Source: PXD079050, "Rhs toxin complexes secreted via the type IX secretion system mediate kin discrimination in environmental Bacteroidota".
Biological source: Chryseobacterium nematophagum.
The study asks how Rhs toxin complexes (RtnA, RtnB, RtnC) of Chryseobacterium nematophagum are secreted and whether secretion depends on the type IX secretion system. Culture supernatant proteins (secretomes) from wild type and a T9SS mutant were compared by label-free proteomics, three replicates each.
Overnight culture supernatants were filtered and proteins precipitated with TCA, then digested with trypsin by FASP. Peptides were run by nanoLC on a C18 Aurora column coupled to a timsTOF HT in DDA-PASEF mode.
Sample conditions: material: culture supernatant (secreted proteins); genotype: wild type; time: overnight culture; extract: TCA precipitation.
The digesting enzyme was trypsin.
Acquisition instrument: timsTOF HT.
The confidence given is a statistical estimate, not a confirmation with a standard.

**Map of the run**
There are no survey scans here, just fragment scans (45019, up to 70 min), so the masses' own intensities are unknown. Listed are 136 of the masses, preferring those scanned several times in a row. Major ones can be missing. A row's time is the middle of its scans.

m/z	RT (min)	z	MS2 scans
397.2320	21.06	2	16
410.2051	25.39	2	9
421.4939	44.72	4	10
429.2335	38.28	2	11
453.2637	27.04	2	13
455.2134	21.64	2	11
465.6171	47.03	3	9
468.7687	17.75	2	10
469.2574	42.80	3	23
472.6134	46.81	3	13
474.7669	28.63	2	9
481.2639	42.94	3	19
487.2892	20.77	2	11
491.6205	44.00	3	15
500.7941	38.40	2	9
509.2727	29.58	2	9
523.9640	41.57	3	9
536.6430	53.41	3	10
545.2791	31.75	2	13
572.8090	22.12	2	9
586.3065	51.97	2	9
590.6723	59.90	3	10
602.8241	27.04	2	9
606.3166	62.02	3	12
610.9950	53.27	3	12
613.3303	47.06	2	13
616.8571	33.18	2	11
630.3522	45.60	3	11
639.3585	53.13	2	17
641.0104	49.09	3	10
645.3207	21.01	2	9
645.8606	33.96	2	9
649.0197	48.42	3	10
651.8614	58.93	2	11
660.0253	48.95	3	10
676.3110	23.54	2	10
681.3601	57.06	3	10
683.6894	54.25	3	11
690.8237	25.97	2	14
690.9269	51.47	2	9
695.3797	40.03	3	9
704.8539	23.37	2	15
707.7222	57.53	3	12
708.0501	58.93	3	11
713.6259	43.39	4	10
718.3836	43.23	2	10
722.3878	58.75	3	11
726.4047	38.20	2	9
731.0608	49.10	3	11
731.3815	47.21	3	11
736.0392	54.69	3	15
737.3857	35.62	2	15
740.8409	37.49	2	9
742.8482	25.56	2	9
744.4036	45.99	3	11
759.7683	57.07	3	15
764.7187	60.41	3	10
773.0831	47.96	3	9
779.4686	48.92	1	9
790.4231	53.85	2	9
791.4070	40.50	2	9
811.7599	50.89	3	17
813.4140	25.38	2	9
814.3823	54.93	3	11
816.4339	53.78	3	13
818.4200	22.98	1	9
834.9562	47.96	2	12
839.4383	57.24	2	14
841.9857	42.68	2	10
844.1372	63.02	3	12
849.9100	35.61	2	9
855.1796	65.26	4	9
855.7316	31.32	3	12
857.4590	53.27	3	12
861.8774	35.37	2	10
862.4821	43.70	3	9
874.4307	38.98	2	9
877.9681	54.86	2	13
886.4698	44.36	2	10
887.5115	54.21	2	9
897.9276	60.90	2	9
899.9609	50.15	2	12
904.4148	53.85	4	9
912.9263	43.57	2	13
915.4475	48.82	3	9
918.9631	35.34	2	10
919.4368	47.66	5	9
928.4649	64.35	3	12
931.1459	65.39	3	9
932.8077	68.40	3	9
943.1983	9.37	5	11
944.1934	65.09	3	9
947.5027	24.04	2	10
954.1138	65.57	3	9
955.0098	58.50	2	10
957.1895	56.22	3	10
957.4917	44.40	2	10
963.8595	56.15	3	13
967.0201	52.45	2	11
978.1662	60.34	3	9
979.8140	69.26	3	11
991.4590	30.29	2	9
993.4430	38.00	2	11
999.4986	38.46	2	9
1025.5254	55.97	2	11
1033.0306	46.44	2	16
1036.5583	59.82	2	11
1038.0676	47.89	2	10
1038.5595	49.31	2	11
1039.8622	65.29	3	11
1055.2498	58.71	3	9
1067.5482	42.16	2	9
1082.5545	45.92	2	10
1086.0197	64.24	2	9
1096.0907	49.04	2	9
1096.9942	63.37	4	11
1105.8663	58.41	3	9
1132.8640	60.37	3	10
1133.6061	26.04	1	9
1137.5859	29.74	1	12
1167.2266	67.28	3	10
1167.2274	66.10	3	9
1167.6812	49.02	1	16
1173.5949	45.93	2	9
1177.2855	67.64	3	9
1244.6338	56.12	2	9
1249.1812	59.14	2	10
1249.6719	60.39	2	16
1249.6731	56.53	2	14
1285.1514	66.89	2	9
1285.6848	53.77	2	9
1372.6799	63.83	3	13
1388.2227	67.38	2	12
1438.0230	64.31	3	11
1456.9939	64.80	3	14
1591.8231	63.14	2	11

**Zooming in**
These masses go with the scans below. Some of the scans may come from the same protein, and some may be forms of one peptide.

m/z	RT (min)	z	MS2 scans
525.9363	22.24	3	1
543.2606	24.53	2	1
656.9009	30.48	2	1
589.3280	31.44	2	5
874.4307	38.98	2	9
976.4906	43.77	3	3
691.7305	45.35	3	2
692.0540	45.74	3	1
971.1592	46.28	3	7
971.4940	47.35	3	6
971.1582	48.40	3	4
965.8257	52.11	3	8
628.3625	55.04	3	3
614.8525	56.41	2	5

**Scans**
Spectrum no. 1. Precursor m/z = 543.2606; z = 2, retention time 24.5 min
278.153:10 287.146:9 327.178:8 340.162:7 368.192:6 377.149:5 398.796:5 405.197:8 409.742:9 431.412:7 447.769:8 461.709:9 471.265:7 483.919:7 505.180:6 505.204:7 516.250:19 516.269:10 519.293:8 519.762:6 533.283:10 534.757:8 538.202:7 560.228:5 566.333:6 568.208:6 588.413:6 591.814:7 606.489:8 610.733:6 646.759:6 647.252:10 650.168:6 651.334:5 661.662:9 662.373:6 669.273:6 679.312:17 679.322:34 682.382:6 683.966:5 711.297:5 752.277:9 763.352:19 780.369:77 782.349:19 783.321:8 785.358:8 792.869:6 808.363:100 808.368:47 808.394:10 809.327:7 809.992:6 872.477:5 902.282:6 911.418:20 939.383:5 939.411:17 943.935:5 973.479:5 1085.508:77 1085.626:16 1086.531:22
Suggested sequence: FRPDYEMK
Certainty: high
Other possibilities: none in contention
Protein: Urocanate hydratase (hutU, A0A3M7TKG7)
Annotation: 278.15 -> y2 | 287.15 -> b2-NH3 | 340.16 -> b5++ | 516.25 -> b4 | 679.32 -> b5 | 780.37 -> a6 | 782.35 -> y6 | 808.36 -> b6 | 939.41 -> b7 | 1085.51 -> parent

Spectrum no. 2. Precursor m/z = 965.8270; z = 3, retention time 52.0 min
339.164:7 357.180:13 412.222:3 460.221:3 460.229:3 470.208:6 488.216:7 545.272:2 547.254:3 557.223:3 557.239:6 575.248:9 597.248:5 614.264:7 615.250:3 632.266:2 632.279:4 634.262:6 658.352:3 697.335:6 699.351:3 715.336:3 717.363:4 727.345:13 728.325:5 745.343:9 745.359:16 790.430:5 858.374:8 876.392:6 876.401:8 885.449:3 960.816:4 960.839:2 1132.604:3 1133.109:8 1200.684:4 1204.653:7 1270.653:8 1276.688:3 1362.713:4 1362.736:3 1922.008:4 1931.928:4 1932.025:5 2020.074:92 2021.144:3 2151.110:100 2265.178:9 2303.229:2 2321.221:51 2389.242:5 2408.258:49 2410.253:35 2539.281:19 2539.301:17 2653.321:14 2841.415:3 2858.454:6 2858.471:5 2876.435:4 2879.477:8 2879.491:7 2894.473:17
Suggested sequence: EINMSGIMPGNYIISVETQTQTVNKK
Certainty: high
Other possibilities: none in contention
Protein: T9SS C-terminal target domain-containing protein (D1632_17680, A0A3M7L6A9)
Annotation: 339.16 -> b3-H2O | 357.18 -> b3 | 460.22 -> a4 | 470.21 -> b4-H2O | 488.22 -> b4 | 545.27 -> internal PGNYI | 547.25 -> a5 | 557.24 -> b5-H2O | 575.25 -> b5 | 614.26 -> b6-H2O | 615.25 -> b6-NH3 | 632.27 -> b6 | 658.35 -> internal PGNYII | 717.36 -> a7 | 727.35 -> b7-H2O | 728.33 -> b7-NH3 | 745.36 -> b7 | 858.37 -> b8-H2O | 876.39 -> b8 | 1132.60 -> y20++ | 1133.11 -> y20++ isotope | 1362.71 -> y12 | 1931.93 -> b18-H2O | 2020.07 -> y18 | 2151.11 -> y19 | 2303.23 -> y21-H2O | 2321.22 -> y21 | 2408.26 -> y22 | 2539.28 -> y23 | 2653.32 -> y24

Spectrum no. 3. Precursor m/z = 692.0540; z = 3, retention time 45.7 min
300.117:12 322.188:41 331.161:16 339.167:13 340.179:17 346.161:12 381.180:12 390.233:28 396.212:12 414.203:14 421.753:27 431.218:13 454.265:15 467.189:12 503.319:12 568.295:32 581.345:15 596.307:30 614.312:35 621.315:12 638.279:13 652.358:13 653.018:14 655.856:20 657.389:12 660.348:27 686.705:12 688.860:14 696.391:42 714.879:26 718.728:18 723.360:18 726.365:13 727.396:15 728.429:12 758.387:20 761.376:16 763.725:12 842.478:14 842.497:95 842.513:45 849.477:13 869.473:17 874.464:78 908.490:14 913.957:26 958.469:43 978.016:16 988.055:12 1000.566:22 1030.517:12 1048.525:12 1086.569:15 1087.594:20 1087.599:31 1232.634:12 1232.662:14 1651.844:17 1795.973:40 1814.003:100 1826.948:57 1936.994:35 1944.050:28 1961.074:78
Suggested sequence: IFDEAGKLISSAPLEIN(deam)KK
Certainty: high
Other possibilities: none in contention
Protein: T9SS C-terminal target domain-containing protein (D1632_17680, A0A3M7L6A9)
Annotation: 390.23 -> y3 | 421.75 -> y7++ | 503.32 -> y4 | 568.30 -> internal PLEIN(deam) | 657.39 -> y12++ | 696.39 -> internal PLEIN(deam)K | 728.43 -> y6-NH3 | 761.38 -> b7 | 842.50 -> y7 | 874.46 -> b8 | 1000.57 -> y9 | 1087.60 -> y10 | 1232.66 -> b12 | 1795.97 -> y17-H2O | 1814.00 -> y17 | 1944.05 -> y18-NH3 | 1961.07 -> y18

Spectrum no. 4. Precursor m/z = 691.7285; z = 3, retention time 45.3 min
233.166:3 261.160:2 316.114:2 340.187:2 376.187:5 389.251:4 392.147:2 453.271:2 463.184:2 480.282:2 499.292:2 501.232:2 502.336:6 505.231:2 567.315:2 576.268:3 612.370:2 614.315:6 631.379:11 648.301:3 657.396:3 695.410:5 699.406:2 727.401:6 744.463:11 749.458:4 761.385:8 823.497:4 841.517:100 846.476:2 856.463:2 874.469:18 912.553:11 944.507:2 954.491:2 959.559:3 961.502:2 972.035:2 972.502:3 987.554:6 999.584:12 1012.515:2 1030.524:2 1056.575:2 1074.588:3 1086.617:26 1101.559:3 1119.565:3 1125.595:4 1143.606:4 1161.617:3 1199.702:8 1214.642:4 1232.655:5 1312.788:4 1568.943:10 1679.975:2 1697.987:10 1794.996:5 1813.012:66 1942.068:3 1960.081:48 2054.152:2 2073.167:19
Compared with scan 3, the neutral mass is about 0.98 Da lighter. Shared peaks include scan 3's b7, b8 and b12. Shifted by that mass: scan 3's y3 to 389.25, y4 to 502.34, y7 to 841.52, y9 to 999.58, y10 to 1086.62.
Suggested sequence: IFDEAGKLISSAPLEINKK
Certainty: very high
Other possibilities: none in contention
Protein: T9SS C-terminal target domain-containing protein (D1632_17680, A0A3M7L6A9)
Annotation: 233.17 -> a2 | 261.16 -> b2 | 316.11 -> internal DEA | 340.19 -> internal PLE | 376.19 -> b3 | 389.25 -> y3 | 392.15 -> internal FDE | 453.27 -> internal PLEI | 463.18 -> internal FDEA | 502.34 -> y4 | 505.23 -> b4 | 567.32 -> internal PLEIN | 576.27 -> b5 | 631.38 -> y5 | 695.41 -> internal PLEINK | 744.46 -> y6 | 749.46 -> y14++ | 761.39 -> b7 | 841.52 -> y7 | 846.48 -> a8 | 856.46 -> b8-H2O | 874.47 -> b8 | 912.55 -> y8 | 959.56 -> a9 | 972.04 -> y18-NH3++ | 987.55 -> b9 | 999.58 -> y9 | 1056.58 -> b10-H2O | 1074.59 -> b10 | 1086.62 -> y10 | 1143.61 -> b11-H2O | 1161.62 -> b11 | 1199.70 -> y11 | 1214.64 -> b12-H2O | 1232.66 -> b12 | 1312.79 -> y12 | 1568.94 -> y15 | 1679.98 -> y16-H2O | 1697.99 -> y16 | 1795.00 -> y17-H2O | 1813.01 -> y17 | 1942.07 -> y18-H2O | 1960.08 -> y18 | 2073.17 -> parent

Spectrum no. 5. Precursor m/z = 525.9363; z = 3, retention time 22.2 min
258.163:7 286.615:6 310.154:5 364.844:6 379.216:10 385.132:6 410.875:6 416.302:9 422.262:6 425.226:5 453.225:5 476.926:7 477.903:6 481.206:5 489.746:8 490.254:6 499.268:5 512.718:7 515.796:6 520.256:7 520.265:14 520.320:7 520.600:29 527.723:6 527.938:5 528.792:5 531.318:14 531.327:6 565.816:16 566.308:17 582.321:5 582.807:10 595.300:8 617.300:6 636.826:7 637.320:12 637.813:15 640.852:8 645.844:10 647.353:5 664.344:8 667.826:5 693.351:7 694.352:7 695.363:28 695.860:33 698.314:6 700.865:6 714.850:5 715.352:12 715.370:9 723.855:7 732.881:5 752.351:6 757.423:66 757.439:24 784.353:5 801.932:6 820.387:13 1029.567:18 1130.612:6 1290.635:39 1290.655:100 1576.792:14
Suggested sequence: WVC(cam)TSGKPEDLKR
Certainty: very high
Other possibilities: none in contention
Protein: Urocanate hydratase (hutU, A0A3M7TKG7)
Annotation: 258.16 -> a2 | 379.22 -> y6++ | 416.30 -> y3 | 520.27 -> parent-NH3+++ | 531.33 -> y4 | 565.82 -> y10++ | 636.83 -> y11-H2O++ | 637.32 -> y11-NH3++ | 695.36 -> y12++ | 695.86 -> y12++ isotope | 757.42 -> y6 | 1029.57 -> y9 | 1130.61 -> y10 | 1290.66 -> y11

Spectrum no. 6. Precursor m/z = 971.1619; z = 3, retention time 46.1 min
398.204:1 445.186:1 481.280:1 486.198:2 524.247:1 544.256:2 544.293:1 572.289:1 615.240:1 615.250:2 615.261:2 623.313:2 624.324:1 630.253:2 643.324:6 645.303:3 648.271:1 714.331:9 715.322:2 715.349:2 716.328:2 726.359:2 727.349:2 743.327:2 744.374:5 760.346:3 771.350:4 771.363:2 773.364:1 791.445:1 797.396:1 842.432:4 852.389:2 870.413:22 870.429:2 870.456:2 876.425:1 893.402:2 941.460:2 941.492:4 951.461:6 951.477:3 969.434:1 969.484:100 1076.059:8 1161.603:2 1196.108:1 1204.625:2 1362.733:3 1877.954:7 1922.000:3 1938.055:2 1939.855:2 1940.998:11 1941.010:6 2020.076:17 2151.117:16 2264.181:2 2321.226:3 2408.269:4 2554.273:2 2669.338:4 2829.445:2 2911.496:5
Compared with scan 2, this peptide measures about 16.00 Da heavier. The peaks in common include scan 2's y12, y18, y19, y21 and y22. Shifted by that mass: that scan's b6 to 648.27, y24 to 2669.34.
Suggested sequence: EINM(ox)SGIMPGNYIISVETQTQTVNKK
Certainty: high
Other possibilities: none in contention
Protein: T9SS C-terminal target domain-containing protein (D1632_17680, A0A3M7L6A9)
Annotation: 486.20 -> b4-H2O | 630.25 -> b6-H2O | 648.27 -> b6 | 743.33 -> b7-H2O | 1076.06 -> y19++ | 1196.11 -> y22-NH3++ | 1204.63 -> y22++ | 1362.73 -> y12 | 2020.08 -> y18 | 2151.12 -> y19 | 2264.18 -> y20 | 2321.23 -> y21 | 2408.27 -> y22 | 2669.34 -> y24

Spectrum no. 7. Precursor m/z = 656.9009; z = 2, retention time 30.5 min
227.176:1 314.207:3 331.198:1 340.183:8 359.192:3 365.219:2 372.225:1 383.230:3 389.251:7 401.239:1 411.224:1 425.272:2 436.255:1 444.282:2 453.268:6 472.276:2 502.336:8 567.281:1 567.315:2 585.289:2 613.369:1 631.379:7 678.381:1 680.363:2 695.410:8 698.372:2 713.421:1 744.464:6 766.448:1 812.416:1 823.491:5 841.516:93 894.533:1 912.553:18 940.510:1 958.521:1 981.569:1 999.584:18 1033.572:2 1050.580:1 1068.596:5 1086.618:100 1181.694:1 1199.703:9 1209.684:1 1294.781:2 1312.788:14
Compared with scan 4, the neutral mass is about 760.38 Da lighter. The peaks in common include that scan's y4, y5, y6, y7, y8, y9, y10 and y11. Shifted by that mass: scan 4's b9 to 227.18 (b2 here), b10 to 314.21 (b3 here), b11 to 401.24 (b4 here), b12 to 472.28 (b5 here).
Suggested sequence: LISSAPLEINKK
Certainty: very high
Other possibilities: none in contention
Protein: T9SS C-terminal target domain-containing protein (D1632_17680, A0A3M7L6A9)
Annotation: 227.18 -> b2 | 314.21 -> b3 | 359.19 -> internal ISSA | 372.23 -> y3-NH3 | 383.23 -> b4-H2O | 389.25 -> y3 | 401.24 -> b4 | 411.22 -> internal APLE | 444.28 -> a5 | 453.27 -> internal PLEI | 472.28 -> b5 | 502.34 -> y4 | 567.32 -> internal PLEIN | 613.37 -> y5-H2O | 631.38 -> y5 | 695.41 -> internal PLEINK | 744.46 -> y6 | 841.52 -> y7 | 912.55 -> y8 | 981.57 -> y9-H2O | 999.58 -> y9 | 1086.62 -> y10 | 1181.69 -> y11-H2O | 1199.70 -> y11 | 1312.79 -> parent

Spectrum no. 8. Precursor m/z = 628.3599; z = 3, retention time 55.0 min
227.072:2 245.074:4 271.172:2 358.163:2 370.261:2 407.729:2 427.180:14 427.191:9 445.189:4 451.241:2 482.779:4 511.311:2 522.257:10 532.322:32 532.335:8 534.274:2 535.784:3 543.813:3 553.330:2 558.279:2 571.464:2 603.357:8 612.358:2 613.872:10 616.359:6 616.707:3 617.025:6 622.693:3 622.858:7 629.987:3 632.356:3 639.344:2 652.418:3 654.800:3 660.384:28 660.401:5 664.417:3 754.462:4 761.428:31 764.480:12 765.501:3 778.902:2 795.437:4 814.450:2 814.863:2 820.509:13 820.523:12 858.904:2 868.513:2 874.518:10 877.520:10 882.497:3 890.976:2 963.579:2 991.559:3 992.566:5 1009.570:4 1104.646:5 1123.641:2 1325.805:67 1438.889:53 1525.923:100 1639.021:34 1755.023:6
Suggested sequence: EDLSGNDVARKLLILAR
Certainty: moderate
Other possibilities: none in contention
Protein: Homoserine dehydrogenase (D1632_04260, A0A3M7LEN8), if the peptide is right
Annotation: 245.07 -> b2 | 358.16 -> b3 | 427.18 -> b4-H2O | 445.19 -> b4 | 622.69 -> parent-NH3+++ | 754.46 -> y14-H2O++ | 868.51 -> y16-H2O++ | 877.52 -> y16++ | 1438.89 -> y13 | 1525.92 -> y14 | 1639.02 -> y15

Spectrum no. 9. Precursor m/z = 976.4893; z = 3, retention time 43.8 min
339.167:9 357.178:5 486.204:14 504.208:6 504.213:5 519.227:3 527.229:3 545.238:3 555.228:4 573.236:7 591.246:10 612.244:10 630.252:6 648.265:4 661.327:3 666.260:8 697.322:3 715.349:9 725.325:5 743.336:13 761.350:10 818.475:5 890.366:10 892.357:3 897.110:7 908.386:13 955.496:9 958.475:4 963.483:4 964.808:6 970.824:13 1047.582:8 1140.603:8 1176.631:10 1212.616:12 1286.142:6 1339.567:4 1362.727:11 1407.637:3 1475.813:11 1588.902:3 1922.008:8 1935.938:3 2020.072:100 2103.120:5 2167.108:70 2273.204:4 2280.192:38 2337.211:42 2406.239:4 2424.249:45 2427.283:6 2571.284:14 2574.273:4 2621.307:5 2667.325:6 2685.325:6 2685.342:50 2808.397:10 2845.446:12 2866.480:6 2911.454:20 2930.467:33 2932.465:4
Against scan 6, the neutral mass is about 15.98 Da heavier. Shared peaks include scan 6's b6, y12 and y18. Shifted by that mass: scan 6's y19 to 2167.11, y20 to 2280.19, y21 to 2337.21, y22 to 2424.25, y24 to 2685.33.
Suggested sequence: EINM(ox)SGIM(ox)PGNYIISVETQTQTVNKK
Certainty: very high
Other possibilities: none in contention
Protein: T9SS C-terminal target domain-containing protein (D1632_17680, A0A3M7L6A9)
Annotation: 339.17 -> b3-H2O | 357.18 -> b3 | 486.20 -> b4-H2O | 504.21 -> b4 | 573.24 -> b5-H2O | 591.25 -> b5 | 630.25 -> b6-H2O | 648.27 -> b6 | 743.34 -> b7-H2O | 761.35 -> b7 | 818.48 -> y7 | 908.39 -> b8 | 1047.58 -> y9 | 1140.60 -> y20++ | 1176.63 -> y10 | 1286.14 -> y23++ | 1339.57 -> b12 | 1362.73 -> y12 | 1475.81 -> y13 | 1588.90 -> y14 | 2020.07 -> y18 | 2103.12 -> y19-CH4SO | 2167.11 -> y19 | 2273.20 -> y21-CH4SO | 2280.19 -> y20 | 2337.21 -> y21 | 2406.24 -> y22-H2O | 2424.25 -> y22 | 2571.28 -> y23 | 2667.33 -> y24-H2O | 2685.33 -> y24

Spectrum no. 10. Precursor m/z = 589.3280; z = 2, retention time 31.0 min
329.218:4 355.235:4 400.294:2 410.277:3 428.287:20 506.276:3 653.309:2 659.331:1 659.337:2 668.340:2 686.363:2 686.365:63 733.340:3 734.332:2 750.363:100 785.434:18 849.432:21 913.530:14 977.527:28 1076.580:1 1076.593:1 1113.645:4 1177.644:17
Suggested sequence: ISKISEEFPK
Certainty: low
Other possibilities: none in contention
Protein: Pyrroline-5-carboxylate reductase (proC, A0A3M7LAS5), if the peptide is right
Annotation: 329.22 -> b3 | 849.43 -> y7 | 977.53 -> y8 | 1177.64 -> parent

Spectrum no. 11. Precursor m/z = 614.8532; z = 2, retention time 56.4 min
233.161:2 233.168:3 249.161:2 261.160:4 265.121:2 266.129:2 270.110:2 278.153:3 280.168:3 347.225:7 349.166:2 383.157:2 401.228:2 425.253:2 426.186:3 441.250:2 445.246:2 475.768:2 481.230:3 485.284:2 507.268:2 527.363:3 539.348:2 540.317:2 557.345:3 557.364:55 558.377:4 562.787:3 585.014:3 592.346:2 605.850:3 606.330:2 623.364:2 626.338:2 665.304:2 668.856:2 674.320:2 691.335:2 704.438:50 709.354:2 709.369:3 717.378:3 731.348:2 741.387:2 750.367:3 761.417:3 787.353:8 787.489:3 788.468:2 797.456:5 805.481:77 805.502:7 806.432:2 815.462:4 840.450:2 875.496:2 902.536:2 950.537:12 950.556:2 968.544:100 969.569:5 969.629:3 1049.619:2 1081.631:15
Suggested sequence: FLYTFPLSLK
Certainty: very high
Other possibilities: none in contention
Protein: TonB C-terminal domain-containing protein (D1631_02880, A0A3M7TFG4)
Annotation: 233.17 -> a2 | 261.16 -> b2 | 347.23 -> y3 | 445.25 -> internal FPLS | 475.77 -> y8-H2O++ | 539.35 -> y5-H2O | 557.36 -> y5 | 605.85 -> parent-H2O++ | 704.44 -> y6 | 805.48 -> y7 | 950.54 -> y8-H2O | 968.54 -> y8 | 1081.63 -> y9

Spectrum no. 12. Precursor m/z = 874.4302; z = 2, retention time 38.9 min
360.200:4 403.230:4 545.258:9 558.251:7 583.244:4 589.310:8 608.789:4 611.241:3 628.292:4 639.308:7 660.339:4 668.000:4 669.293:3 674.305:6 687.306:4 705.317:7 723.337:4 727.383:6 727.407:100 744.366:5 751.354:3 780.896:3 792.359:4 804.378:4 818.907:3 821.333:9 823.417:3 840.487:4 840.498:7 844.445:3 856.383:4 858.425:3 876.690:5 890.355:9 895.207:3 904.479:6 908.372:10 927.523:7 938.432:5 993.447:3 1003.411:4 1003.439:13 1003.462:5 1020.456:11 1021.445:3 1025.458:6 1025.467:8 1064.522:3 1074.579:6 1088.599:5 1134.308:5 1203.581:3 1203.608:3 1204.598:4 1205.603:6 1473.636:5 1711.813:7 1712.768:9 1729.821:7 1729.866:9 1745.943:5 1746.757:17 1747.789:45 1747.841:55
Suggested sequence: no peptide assigned

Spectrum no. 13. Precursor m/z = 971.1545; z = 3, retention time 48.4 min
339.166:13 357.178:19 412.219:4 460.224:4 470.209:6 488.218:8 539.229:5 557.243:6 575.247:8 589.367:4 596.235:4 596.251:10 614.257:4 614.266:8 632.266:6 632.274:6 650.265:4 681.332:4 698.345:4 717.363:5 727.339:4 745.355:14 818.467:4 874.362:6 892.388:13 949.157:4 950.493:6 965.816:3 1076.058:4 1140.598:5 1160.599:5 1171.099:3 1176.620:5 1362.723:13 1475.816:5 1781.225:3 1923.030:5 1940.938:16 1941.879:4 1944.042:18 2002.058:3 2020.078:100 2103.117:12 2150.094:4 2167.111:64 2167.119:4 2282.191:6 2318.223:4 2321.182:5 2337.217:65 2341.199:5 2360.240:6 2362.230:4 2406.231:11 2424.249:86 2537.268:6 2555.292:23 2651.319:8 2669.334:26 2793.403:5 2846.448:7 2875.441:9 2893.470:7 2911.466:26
Same precursor as scan 6, but 2 min later. A modification may sit on another residue here, which would move the fragments between the two sites. Shared peaks include that scan's y12, y18 and y24.
Suggested sequence: EINMSGIM(ox)PGNYIISVETQTQTVNKK
Certainty: very high
Other possibilities: none in contention
Protein: T9SS C-terminal target domain-containing protein (D1632_17680, A0A3M7L6A9)
Annotation: 339.17 -> b3-H2O | 357.18 -> b3 | 460.22 -> a4 | 470.21 -> b4-H2O | 488.22 -> b4 | 557.24 -> b5-H2O | 575.25 -> b5 | 589.37 -> y5 | 614.26 -> b6-H2O | 632.27 -> b6 | 717.36 -> a7 | 727.34 -> b7-H2O | 745.36 -> b7 | 818.47 -> y7 | 892.39 -> b8 | 1140.60 -> y20++ | 1160.60 -> y21-NH3++ | 1176.62 -> y10 | 1362.72 -> y12 | 1475.82 -> y13 | 1923.03 -> y17 | 2002.06 -> y18-H2O | 2020.08 -> y18 | 2103.12 -> y19-CH4SO | 2150.09 -> y19-NH3 | 2167.11 -> y19 | 2337.22 -> y21 | 2360.24 -> y22-CH4SO | 2406.23 -> y22-H2O | 2424.25 -> y22 | 2537.27 -> y23-H2O | 2555.29 -> y23 | 2651.32 -> y24-H2O | 2669.33 -> y24 | 2911.47 -> parent

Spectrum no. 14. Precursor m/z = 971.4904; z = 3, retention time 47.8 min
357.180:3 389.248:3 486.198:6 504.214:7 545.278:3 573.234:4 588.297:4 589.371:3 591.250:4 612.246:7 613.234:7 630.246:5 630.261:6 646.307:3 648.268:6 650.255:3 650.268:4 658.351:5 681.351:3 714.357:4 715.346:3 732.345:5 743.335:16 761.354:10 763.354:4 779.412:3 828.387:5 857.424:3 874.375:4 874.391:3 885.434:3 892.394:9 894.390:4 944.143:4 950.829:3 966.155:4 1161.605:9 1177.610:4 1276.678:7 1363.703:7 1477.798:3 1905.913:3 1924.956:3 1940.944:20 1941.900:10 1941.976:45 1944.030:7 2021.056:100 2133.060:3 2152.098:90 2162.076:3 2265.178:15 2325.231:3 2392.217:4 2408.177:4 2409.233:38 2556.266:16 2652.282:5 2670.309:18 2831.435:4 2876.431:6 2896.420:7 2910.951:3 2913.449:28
Suggested sequence: EINM(ox)SGIMPGNYIISVETQTQ(deam)TVNKK
Certainty: low
Other possibilities: EINM(ox)SGIMPGNYIISVETQ(deam)TQTVNKK, low
These differ only in where the modification sits.
Protein: T9SS C-terminal target domain-containing protein (D1632_17680, A0A3M7L6A9)
Annotation, taking the likeliest candidate: 357.18 -> b3 | 389.25 -> y3 | 486.20 -> b4-H2O | 504.21 -> b4 | 573.23 -> b5-H2O | 589.37 -> y5 | 591.25 -> b5 | 630.26 -> b6-H2O | 648.27 -> b6 | 743.34 -> b7-H2O | 761.35 -> b7 | 874.38 -> b8-H2O | 892.39 -> b8 | 1161.61 -> y21++ | 1177.61 -> y10 | 1276.68 -> y11 | 1363.70 -> y12 | 2021.06 -> y18 | 2152.10 -> y19 | 2265.18 -> y20 | 2392.22 -> y22-NH3 | 2409.23 -> y22 | 2556.27 -> y23 | 2652.28 -> y24-H2O | 2670.31 -> y24

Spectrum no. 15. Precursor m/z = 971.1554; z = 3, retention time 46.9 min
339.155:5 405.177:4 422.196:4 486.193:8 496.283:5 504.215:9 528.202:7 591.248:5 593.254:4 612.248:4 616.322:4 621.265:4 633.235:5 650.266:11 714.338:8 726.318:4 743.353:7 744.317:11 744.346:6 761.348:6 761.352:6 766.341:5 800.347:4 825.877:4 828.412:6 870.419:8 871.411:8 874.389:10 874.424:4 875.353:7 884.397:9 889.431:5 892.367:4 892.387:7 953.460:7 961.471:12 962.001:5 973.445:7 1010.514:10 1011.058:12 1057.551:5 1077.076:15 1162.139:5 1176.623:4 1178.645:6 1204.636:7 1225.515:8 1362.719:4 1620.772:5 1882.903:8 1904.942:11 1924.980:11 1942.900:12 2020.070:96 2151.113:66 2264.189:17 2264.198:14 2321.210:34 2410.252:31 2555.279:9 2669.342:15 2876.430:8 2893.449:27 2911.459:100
Same precursor as scan 13, but 2 min earlier. A modification may sit on another residue here, which would move the fragments between the two sites. Recurring here: that scan's b8, y10, y12, y18, y23 and y24.
Suggested sequence: EINM(ox)SGIMPGNYIISVETQTQTVNKK
Certainty: high
Other possibilities: none in contention
Protein: T9SS C-terminal target domain-containing protein (D1632_17680, A0A3M7L6A9)
Annotation: 405.18 -> internal M(ox)SGI | 486.19 -> b4-H2O | 504.22 -> b4 | 591.25 -> b5 | 743.35 -> b7-H2O | 744.32 -> b7-NH3 | 761.35 -> b7 | 874.39 -> b8-H2O | 875.35 -> b8-NH3 | 892.39 -> b8 | 962.00 -> y17++ | 1176.62 -> y10 | 1204.64 -> y22++ | 1362.72 -> y12 | 2020.07 -> y18 | 2151.11 -> y19 | 2264.20 -> y20 | 2321.21 -> y21 | 2555.28 -> y23 | 2669.34 -> y24 | 2911.46 -> parent

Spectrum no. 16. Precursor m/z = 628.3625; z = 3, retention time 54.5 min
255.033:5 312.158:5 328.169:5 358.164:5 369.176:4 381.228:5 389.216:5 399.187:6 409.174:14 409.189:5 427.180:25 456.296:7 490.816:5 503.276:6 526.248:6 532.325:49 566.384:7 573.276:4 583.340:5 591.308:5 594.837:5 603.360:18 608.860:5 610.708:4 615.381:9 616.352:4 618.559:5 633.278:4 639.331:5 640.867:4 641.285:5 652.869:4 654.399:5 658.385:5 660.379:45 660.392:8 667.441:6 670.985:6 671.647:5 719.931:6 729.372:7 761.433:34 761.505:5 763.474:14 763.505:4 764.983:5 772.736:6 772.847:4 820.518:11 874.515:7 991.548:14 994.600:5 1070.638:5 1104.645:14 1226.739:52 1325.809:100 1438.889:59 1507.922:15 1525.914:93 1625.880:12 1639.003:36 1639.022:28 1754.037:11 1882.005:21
Suggested sequence: EDLSGNDVARKLLILAR
Certainty: high
Other possibilities: none in contention
Protein: Homoserine dehydrogenase (D1632_04260, A0A3M7LEN8)
Annotation: 358.16 -> b3 | 427.18 -> b4-H2O | 763.47 -> y14++ | 1438.89 -> y13 | 1507.92 -> y14-H2O | 1525.91 -> y14 | 1639.00 -> y15 | 1754.04 -> y16

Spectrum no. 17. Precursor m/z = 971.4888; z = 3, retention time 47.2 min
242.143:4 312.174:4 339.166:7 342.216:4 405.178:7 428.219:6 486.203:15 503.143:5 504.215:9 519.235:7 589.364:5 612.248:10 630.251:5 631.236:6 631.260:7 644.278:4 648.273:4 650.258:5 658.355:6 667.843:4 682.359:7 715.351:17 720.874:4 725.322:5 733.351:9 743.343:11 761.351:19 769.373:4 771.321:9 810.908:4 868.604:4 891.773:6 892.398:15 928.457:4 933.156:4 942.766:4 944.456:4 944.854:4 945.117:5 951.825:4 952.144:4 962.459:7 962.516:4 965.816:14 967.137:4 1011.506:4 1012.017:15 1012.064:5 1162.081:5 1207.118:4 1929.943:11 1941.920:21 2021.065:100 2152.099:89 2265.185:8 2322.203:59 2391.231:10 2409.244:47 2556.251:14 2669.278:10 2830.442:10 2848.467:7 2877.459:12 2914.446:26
Suggested sequence: EINM(ox)SGIMPGNYIISVETQTQ(deam)TVNKK
Certainty: low
Other possibilities: EINM(ox)SGIMPGNYIISVETQ(deam)TQTVNKK, very low
These differ only in where the modification sits.
Protein: T9SS C-terminal target domain-containing protein (D1632_17680, A0A3M7L6A9), if the peptide is right
Annotation, taking the likeliest candidate: 339.17 -> b3-H2O | 342.22 -> internal VNK | 486.20 -> b4-H2O | 504.22 -> b4 | 589.36 -> y5 | 630.25 -> b6-H2O | 631.24 -> b6-NH3 | 648.27 -> b6 | 658.36 -> internal PGNYII | 682.36 -> y12++ | 743.34 -> b7-H2O | 761.35 -> b7 | 892.40 -> b8 | 962.52 -> y17++ | 965.82 -> parent-NH3+++ | 2021.07 -> y18 | 2152.10 -> y19 | 2265.19 -> y20 | 2322.20 -> y21 | 2391.23 -> y22-H2O | 2409.24 -> y22 | 2556.25 -> y23

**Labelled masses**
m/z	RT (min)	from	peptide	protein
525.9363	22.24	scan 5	WVC(cam)TSGKPEDLKR	hutU
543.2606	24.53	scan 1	FRPDYEMK	hutU
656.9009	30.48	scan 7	LISSAPLEINKK	T9SS C-terminal target domain-containing protein (A0A3M7L6A9)
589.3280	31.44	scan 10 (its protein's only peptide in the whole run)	ISKISEEFPK (uncertain)	proC, if the peptide is right (rests on one peptide)
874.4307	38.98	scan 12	unassigned	-
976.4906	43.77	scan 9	EINM(ox)SGIM(ox)PGNYIISVETQTQTVNKK	T9SS C-terminal target domain-containing protein (A0A3M7L6A9)
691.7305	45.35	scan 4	IFDEAGKLISSAPLEINKK	T9SS C-terminal target domain-containing protein (A0A3M7L6A9)
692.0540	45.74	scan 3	IFDEAGKLISSAPLEIN(deam)KK	T9SS C-terminal target domain-containing protein (A0A3M7L6A9)
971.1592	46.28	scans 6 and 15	EINM(ox)SGIMPGNYIISVETQTQTVNKK	T9SS C-terminal target domain-containing protein (A0A3M7L6A9)
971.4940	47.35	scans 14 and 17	EINM(ox)SGIMPGNYIISVETQTQ(deam)TVNKK (site uncertain)	T9SS C-terminal target domain-containing protein (A0A3M7L6A9)
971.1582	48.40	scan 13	EINMSGIM(ox)PGNYIISVETQTQTVNKK	T9SS C-terminal target domain-containing protein (A0A3M7L6A9)
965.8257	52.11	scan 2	EINMSGIMPGNYIISVETQTQTVNKK	T9SS C-terminal target domain-containing protein (A0A3M7L6A9)
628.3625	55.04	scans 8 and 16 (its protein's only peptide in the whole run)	EDLSGNDVARKLLILAR	Homoserine dehydrogenase (A0A3M7LEN8) (rests on one peptide)
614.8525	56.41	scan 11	FLYTFPLSLK	TonB C-terminal domain-containing protein (A0A3M7TFG4)

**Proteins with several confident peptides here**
- Scans 1 and 5: 2 peptides of Urocanate hydratase (hutU, A0A3M7TKG7). These scans cover residues 78-85 and 445-457 of its 661 residues.
- Scans 2, 3, 4, 6, 7, 9, 13, 14 and 15: 3 peptides of T9SS C-terminal target domain-containing protein (D1632_17680, A0A3M7L6A9). These scans cover residues 232-276 of its 280 residues. Scan 17 may belong here too.